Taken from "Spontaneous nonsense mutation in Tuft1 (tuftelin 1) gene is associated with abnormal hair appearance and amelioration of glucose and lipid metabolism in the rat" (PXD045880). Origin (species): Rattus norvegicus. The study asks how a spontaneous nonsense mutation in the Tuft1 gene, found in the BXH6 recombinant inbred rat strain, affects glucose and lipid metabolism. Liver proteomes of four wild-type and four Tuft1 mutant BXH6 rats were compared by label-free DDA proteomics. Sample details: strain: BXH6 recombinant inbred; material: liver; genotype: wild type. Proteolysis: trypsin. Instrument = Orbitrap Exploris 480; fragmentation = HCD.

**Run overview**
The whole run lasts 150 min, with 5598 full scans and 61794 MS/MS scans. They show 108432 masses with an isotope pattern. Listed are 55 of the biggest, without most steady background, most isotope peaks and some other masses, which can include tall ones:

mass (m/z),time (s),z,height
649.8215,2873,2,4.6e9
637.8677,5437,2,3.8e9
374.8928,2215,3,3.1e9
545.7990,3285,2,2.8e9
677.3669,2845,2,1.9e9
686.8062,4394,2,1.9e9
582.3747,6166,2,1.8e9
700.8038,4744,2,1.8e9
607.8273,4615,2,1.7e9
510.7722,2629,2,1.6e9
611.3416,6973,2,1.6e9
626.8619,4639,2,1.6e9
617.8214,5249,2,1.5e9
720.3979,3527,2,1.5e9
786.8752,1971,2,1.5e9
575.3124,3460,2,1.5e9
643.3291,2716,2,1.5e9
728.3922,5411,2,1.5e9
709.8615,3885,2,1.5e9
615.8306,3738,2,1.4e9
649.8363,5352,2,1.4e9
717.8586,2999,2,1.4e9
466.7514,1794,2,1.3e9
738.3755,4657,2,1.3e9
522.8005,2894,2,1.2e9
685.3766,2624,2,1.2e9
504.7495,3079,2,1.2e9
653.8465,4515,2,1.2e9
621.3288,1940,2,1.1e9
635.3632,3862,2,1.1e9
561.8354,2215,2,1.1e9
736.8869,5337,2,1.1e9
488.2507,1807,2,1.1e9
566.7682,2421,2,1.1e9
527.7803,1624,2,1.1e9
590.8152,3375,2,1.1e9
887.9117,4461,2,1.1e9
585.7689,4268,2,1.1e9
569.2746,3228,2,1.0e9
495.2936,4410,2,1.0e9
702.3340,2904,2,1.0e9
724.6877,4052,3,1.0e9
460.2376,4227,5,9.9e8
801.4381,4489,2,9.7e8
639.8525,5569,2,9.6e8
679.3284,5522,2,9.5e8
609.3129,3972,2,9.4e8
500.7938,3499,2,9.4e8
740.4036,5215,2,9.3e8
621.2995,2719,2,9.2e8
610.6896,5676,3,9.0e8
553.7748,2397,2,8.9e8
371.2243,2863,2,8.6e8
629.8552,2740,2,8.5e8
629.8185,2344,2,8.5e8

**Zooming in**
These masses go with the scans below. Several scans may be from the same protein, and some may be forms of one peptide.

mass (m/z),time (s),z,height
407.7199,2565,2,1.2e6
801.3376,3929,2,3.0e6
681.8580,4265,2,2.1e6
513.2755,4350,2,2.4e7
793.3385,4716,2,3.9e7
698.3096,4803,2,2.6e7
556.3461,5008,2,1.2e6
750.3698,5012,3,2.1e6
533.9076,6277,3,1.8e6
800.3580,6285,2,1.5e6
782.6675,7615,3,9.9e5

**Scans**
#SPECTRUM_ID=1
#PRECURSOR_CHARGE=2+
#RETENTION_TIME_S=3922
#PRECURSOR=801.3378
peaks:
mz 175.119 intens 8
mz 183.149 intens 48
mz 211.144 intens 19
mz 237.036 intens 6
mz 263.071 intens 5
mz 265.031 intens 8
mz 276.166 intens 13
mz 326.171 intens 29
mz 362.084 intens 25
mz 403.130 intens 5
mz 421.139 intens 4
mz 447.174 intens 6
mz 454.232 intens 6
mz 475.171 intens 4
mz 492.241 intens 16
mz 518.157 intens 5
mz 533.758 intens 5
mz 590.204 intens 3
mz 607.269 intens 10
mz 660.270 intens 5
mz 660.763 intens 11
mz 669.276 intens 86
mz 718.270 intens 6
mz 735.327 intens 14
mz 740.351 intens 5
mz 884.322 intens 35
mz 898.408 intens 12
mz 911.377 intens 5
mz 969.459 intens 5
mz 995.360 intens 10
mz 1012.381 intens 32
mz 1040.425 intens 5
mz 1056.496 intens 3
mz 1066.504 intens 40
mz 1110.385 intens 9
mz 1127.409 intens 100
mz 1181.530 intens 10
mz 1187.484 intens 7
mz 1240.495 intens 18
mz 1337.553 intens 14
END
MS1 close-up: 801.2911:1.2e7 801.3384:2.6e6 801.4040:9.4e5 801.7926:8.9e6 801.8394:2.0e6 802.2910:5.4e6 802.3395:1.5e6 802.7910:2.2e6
What each peak is:
ion	m/z
y(10)	1066.504
y(2)	276.166
y(8)	898.408
y(11)	1181.530
y(1)	175.119
b(4)-H2O	403.130
y(10)++	533.758
b(5)-H2O	518.157
y(6)	740.351
y(9)	969.459
b(4)	421.139
Possible peptides:
1. DGTM(ox)DPAGTC(mmts)TTLTR - near certain, 99%
Protein: Sarcosine dehydrogenase, mitochondrial (Sardh, Q64380)

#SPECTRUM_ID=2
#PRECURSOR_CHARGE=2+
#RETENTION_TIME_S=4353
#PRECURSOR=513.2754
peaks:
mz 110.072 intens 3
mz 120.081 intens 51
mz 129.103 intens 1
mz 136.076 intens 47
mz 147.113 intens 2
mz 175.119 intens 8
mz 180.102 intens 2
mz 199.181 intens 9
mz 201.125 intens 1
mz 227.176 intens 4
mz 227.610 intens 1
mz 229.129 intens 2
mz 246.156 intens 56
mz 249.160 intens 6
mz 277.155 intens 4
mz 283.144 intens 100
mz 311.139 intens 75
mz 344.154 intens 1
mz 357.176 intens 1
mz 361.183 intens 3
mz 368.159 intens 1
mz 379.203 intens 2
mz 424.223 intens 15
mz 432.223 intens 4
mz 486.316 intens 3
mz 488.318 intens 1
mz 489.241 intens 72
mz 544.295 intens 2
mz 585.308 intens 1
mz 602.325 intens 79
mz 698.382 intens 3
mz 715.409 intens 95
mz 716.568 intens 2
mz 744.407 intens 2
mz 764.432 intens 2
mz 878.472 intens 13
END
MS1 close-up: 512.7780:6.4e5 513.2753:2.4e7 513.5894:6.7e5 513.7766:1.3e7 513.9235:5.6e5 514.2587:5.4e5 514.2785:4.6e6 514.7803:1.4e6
What each peak is:
ion	m/z
a(2)	283.144
y(7)	715.409
y(6)	602.325
b(2)	311.139
y(5)	489.241
y(2)	246.156
immonium F	120.081
immonium Y	136.076
b(3)	424.223
y(8)	878.472
internal LL-CO	199.181
y(1)	175.119
internal YL-CO	249.160
internal LL	227.176
internal YL	277.155
y(4)	432.223
y(7)-NH3	698.382
y(3)	361.183
y(2)-NH3	229.129
internal LGAD	357.176
y(3)-NH3	344.154
Possible peptides:
1. FYLLGADAR - near certain, 99%
Protein: Sarcosine dehydrogenase, mitochondrial (Sardh, Q64380)

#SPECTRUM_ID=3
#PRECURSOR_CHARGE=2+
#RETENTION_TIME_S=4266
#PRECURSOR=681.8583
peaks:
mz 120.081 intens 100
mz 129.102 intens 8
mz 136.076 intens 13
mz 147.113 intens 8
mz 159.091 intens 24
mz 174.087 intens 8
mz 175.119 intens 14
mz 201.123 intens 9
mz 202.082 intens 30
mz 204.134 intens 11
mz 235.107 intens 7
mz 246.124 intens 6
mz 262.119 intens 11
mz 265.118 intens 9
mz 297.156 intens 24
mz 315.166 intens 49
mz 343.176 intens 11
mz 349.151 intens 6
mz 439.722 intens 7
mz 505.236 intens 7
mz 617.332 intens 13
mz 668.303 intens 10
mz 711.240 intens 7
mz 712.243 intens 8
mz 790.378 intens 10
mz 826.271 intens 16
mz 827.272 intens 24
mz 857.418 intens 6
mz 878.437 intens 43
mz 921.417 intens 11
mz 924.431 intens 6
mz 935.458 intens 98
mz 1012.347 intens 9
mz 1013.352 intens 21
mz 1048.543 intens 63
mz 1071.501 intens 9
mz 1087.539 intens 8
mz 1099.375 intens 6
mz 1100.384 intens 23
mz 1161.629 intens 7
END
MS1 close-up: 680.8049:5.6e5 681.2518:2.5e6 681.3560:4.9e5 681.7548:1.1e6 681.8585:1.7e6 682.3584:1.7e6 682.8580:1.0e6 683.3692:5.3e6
What each peak is:
ion	m/z
y(8)	935.458
y(9)	1048.543
b(3)	315.166
y(7)	878.437
b(2)	202.082
b(3)-H2O	297.156
y(1)	175.119
immonium Y	136.076
y(5)	668.303
internal SI	201.123
a(2)	174.087
y(10)	1161.629
y(4)	505.236
y(7)++	439.722
Possible peptides:
1. NSILGPLYSQDR - near certain, 99%
Protein: Actin-histidine N-methyltransferase (Setd3, G3V6U9)

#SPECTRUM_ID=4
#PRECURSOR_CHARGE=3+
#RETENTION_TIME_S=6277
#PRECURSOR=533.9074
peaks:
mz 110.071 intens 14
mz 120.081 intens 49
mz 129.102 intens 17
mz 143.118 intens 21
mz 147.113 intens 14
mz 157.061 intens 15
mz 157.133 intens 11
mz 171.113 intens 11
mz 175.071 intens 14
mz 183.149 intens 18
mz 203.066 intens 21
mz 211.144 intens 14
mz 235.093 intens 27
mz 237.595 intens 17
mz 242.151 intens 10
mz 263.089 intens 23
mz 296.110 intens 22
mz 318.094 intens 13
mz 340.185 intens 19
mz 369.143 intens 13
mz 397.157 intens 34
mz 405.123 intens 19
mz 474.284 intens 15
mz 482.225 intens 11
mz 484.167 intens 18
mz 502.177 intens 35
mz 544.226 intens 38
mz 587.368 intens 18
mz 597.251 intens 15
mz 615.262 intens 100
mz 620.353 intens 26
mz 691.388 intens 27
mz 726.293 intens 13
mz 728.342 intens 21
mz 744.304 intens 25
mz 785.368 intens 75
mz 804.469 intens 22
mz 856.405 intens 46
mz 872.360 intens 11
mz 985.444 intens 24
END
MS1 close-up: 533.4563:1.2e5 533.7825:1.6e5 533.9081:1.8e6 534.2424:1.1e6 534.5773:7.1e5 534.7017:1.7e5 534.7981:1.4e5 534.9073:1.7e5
What each peak is:
ion	m/z
b(6)	615.262
y(7)	785.368
immonium F	120.081
y(8)	856.405
y(4)	544.226
b(5)	502.177
y(3)	397.157
b(7)	744.304
b(10)	985.444
y(2)	296.110
internal GL-CO	143.118
b(2)	203.066
y(6)	728.342
b(4)	405.123
internal PLE	340.185
b(5)-H2O	484.167
internal PL-CO	183.149
y(1)-H2O	129.102
b(6)-H2O	597.251
a(2)	175.071
y(1)	147.113
internal PL	211.144
b(3)	318.094
b(7)-H2O	726.293
b(9)	872.360
internal GL	171.113
internal AGL	242.151
Possible peptides:
1. SDDSPLEAGLAFTC(mmts)K - near certain, 99%
Protein: Sarcosine dehydrogenase, mitochondrial (Sardh, Q64380)

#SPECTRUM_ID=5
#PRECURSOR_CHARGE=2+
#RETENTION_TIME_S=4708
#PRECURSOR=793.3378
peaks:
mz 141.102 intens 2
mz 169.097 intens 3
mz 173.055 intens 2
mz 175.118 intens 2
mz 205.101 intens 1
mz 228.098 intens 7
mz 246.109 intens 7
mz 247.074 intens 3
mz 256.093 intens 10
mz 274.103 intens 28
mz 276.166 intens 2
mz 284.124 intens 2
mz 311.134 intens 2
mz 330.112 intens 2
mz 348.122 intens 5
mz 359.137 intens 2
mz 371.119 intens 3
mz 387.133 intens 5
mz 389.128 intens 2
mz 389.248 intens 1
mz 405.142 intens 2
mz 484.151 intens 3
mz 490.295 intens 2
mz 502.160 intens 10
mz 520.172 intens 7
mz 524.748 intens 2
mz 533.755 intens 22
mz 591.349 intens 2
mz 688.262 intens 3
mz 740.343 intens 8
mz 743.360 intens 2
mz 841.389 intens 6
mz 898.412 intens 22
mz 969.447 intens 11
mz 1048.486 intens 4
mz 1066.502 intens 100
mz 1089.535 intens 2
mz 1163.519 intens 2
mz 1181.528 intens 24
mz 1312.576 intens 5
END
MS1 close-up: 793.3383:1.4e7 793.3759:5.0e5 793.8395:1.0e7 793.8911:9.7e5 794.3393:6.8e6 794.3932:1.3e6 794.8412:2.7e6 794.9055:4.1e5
Against scan 1, the neutral mass is about 16.00 Da lighter. Recurring here: that scan's y(1), y(2), y(6), y(8), y(9), y(10), y(10)++ and y(11). Shifted by that mass: that scan's b(4) to 405.142.
What each peak is:
ion	m/z
y(10)	1066.502
b(3)	274.103
y(11)	1181.528
y(8)	898.412
y(10)++	533.755
y(9)	969.447
b(5)-H2O	502.160
b(3)-H2O	256.093
y(6)	740.343
b(5)	520.172
a(3)	246.109
y(7)	841.389
internal TMD	348.122
y(12)	1312.576
b(4)-H2O	387.133
y(10)-H2O	1048.486
internal PA	169.097
internal MD	247.074
b(7)	688.262
y(10)-H2O++	524.748
internal PA-CO	141.102
b(2)	173.055
y(1)	175.118
b(4)	405.142
internal DPA	284.124
internal TMD-H2O	330.112
y(4)	490.295
y(5)	591.349
y(11)-H2O	1163.519
y(2)	276.166
y(3)	389.248
Possible peptides:
1. DGTMDPAGTC(mmts)TTLTR - near certain, 99%
Protein: Sarcosine dehydrogenase, mitochondrial (Sardh, Q64380)

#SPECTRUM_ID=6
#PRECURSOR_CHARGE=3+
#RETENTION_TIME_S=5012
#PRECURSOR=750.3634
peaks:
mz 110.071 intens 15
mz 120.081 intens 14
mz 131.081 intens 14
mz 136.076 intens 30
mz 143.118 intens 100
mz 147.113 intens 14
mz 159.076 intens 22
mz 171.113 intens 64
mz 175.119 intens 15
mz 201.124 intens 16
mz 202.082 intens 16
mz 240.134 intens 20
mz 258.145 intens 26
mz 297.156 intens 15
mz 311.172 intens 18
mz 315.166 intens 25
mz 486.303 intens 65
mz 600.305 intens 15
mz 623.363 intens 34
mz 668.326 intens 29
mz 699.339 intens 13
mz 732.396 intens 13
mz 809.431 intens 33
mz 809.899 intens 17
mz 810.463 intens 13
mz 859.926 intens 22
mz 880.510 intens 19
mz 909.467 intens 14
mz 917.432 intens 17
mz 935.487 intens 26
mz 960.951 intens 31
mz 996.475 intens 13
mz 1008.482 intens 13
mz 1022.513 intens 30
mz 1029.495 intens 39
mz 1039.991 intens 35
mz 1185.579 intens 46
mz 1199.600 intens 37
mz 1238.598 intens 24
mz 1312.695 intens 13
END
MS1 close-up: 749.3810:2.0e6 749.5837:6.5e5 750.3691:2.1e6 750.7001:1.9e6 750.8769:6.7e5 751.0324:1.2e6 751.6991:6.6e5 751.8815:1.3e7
What each peak is:
ion	m/z
a(2)	143.118
y(4)	486.303
b(2)	171.113
y(9)	1029.495
y(11)	1199.600
y(20)++	1039.991
y(5)	623.363
y(18)++	960.951
b(3)	258.145
internal SA	159.076
y(16)++	859.926
b(3)-H2O	240.134
b(4)-H2O	311.172
y(17)++	917.432
immonium H	110.071
y(11)++	600.305
y(1)	175.119
internal SA-CO	131.081
y(19)++	996.475
y(12)	1312.695
Possible peptides:
1. AVSASDTGTM(ox)LGLC(mmts)ASVHPLTR - near certain, 99%
Protein: Solute carrier family 22 member 18 (Slc67a1, Q6AY78)

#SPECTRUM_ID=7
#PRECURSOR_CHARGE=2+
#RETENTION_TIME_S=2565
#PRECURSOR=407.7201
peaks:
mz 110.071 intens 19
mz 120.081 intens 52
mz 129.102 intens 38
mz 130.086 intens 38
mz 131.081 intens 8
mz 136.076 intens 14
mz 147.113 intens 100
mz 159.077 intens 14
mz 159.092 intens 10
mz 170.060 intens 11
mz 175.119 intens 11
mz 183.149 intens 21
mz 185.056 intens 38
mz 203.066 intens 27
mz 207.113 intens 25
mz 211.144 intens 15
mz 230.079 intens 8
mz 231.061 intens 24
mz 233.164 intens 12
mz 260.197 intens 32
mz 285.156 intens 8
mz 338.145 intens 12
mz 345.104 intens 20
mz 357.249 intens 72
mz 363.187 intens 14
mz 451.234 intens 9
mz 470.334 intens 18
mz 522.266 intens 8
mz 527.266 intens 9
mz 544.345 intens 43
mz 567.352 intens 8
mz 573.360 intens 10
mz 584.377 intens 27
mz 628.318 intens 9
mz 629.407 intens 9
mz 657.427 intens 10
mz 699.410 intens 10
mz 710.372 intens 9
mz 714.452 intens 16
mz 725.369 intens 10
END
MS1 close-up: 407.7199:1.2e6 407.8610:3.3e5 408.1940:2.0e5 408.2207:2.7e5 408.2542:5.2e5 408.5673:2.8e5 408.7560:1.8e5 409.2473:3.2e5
What each peak is:
ion	m/z
y(1)	147.113
y(3)	357.249
y(1)-NH3	130.086
y(1)-H2O	129.102
y(2)	260.197
a(2)	203.066
y(5)	584.377
b(2)	231.061
internal LP-CO	183.149
b(3)	345.104
y(4)	470.334
internal LP	211.144
y(6)	699.410
y(5)-NH3	567.352
internal DN	230.079
Possible peptides:
1. DDNLPIK - near certain, 99%
Protein: CD2-associated protein (Cd2ap, F1LRS8)

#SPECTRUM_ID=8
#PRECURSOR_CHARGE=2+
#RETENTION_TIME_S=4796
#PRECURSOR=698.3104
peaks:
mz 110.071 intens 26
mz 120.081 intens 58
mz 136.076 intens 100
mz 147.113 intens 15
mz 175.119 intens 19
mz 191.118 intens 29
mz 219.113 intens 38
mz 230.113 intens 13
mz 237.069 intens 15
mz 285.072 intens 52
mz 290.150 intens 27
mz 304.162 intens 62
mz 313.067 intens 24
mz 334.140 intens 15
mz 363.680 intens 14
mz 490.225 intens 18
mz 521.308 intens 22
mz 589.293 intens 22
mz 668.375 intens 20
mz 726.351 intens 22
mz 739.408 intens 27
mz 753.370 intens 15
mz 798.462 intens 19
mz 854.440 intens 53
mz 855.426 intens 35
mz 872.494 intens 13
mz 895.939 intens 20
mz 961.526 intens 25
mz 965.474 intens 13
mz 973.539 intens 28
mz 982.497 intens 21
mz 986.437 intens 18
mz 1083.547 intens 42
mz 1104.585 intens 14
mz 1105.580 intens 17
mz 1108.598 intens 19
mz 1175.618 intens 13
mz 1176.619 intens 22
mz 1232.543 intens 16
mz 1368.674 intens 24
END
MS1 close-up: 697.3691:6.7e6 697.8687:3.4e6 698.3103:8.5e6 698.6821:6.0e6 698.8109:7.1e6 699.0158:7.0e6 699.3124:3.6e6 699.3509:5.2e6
What each peak is:
ion	m/z
immonium Y	136.076
immonium F	120.081
y(7)	854.440
a(2)	285.072
y(9)	1083.547
internal AF	219.113
internal AF-CO	191.118
y(6)	739.408
b(2)	313.067
y(4)	521.308
y(8)	982.497
y(5)	668.375
y(10)	1232.543
internal DAF	334.140
y(1)	147.113
y(8)-NH3	965.474
internal TQ	230.113
Possible peptides:
1. YC(mmts)TQDAFFQVK - near certain, 99%
Protein: Delta(3,5)-Delta(2,4)-dienoyl-CoA isomerase, mitochondrial (Ech1, Q62651)
Likely interfering peptide: VLRPGGAFYFMEHVADER (3+), giving y(1) 175.119, y(2) 304.162, y(4) 490.225, y(5) 589.293, y(6) 726.351, b(8) 798.462, b(9) 961.526, y(8) 986.437, b(10) 1108.598, b(12) 1368.674

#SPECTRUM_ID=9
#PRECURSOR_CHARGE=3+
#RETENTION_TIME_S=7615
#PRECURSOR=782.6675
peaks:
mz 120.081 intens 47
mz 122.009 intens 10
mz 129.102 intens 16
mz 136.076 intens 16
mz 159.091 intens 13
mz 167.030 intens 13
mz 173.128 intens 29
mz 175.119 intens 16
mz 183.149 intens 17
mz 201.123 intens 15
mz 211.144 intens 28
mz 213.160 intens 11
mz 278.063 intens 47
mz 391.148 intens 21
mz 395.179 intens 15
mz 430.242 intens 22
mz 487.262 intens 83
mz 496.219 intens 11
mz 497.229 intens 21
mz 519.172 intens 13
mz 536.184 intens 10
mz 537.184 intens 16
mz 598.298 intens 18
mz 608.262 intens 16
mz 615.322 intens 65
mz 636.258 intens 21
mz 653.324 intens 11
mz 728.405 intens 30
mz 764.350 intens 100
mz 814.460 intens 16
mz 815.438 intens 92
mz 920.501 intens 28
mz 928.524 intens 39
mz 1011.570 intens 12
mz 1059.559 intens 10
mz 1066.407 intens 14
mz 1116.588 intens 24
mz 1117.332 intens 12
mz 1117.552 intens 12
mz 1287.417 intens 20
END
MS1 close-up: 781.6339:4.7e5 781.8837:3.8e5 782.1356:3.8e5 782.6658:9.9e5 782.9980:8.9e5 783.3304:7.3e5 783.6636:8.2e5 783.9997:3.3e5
What each peak is:
ion	m/z
y(8)	815.438
y(5)	487.262
y(6)	615.322
b(2)	278.063
y(9)	928.524
y(7)	728.405
internal LS-CO	173.128
y(11)	1116.588
y(4)	430.242
b(3)	391.148
b(11)	1287.417
y(6)-NH3	598.298
y(1)	175.119
internal LS	201.123
y(10)	1059.559
a(1)	122.009
Possible peptides:
1. C(mmts)QLMDC(mmts)SEDLGMLSIQGPASR - near certain, 99%
Protein: Sarcosine dehydrogenase, mitochondrial (Sardh, Q64380)

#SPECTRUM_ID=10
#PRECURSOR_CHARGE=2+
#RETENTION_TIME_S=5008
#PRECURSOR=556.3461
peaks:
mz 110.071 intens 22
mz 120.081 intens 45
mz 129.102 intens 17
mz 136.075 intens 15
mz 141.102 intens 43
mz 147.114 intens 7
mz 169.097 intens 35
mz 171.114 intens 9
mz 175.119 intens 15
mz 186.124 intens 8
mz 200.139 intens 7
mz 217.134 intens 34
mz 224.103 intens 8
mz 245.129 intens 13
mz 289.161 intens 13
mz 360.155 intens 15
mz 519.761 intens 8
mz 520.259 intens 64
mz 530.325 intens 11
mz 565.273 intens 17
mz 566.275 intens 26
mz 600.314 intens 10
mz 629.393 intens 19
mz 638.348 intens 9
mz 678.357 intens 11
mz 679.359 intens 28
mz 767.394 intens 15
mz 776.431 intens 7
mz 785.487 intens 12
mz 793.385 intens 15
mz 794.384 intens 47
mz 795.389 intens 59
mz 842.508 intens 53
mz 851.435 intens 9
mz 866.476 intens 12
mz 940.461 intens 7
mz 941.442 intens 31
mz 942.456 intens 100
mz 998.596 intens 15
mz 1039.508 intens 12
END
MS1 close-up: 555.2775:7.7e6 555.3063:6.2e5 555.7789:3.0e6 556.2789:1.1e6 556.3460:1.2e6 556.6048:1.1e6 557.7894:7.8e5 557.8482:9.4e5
What each peak is:
ion	m/z
y(8)	842.508
y(5)	629.393
y(1)	175.119
y(10)	998.596
y(7)	785.487
y(4)	530.325
b(2)	171.114
Possible peptides:
1. LGVGGVVLLER - very likely, 90%
Protein: Sarcosine dehydrogenase, mitochondrial (Sardh, Q64380)

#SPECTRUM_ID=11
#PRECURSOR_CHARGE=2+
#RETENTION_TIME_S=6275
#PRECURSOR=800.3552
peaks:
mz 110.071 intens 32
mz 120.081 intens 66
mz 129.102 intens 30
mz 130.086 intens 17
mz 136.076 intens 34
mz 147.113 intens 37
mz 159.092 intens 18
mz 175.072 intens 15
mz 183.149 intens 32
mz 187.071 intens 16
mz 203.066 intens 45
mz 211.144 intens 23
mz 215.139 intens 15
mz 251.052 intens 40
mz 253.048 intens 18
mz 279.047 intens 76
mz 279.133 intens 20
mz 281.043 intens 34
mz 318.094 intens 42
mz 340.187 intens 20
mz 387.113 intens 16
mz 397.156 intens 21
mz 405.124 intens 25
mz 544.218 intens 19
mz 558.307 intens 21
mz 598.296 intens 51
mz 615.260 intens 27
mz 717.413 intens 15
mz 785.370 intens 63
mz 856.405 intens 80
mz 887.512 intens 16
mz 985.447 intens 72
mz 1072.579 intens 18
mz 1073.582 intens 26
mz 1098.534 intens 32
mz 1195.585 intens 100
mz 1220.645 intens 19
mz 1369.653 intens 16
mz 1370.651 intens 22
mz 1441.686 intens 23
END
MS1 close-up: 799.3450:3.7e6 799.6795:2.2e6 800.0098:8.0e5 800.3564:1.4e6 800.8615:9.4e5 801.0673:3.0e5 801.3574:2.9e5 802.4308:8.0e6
The same neutral mass as scan 4, at another charge and at about the same time. Shared peaks include that scan's b(3), b(4), b(6), b(10), y(1), y(3), y(7) and y(8).
What each peak is:
ion	m/z
y(11)	1195.585
y(8)	856.405
b(10)	985.447
immonium F	120.081
y(7)	785.370
y(11)++	598.296
b(2)	203.066
b(3)	318.094
internal TC(mmts)	251.052
y(1)	147.113
y(10)	1098.534
internal PL-CO	183.149
y(1)-H2O	129.102
b(6)	615.260
b(4)	405.124
internal PL	211.144
y(3)	397.156
internal PLE	340.187
y(1)-NH3	130.086
b(4)-H2O	387.113
a(2)	175.072
Possible peptides:
1. SDDSPLEAGLAFTC(mmts)K - near certain, 99%
Protein: Sarcosine dehydrogenase, mitochondrial (Sardh, Q64380)

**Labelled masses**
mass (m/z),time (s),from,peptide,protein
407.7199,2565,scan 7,DDNLPIK,Cd2ap
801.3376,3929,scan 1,DGTM(ox)DPAGTC(mmts)TTLTR,Sardh
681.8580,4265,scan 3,NSILGPLYSQDR,Setd3
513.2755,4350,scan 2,FYLLGADAR,Sardh
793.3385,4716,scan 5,DGTMDPAGTC(mmts)TTLTR,Sardh
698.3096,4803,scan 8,YC(mmts)TQDAFFQVK,Ech1
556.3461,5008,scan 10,LGVGGVVLLER,Sardh
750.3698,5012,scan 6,AVSASDTGTM(ox)LGLC(mmts)ASVHPLTR,Slc67a1
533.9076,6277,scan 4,SDDSPLEAGLAFTC(mmts)K,Sardh
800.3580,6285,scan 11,SDDSPLEAGLAFTC(mmts)K,Sardh
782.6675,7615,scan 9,C(mmts)QLMDC(mmts)SEDLGMLSIQGPASR,Sardh

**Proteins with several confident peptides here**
- Scans 1, 2, 4, 5, 9, 10 and 11: 5 peptides of Sarcosine dehydrogenase, mitochondrial (Sardh, Q64380). These scans cover residues 89-99, 209-223, 580-588, 672-692 and 787-801 of its 919 residues.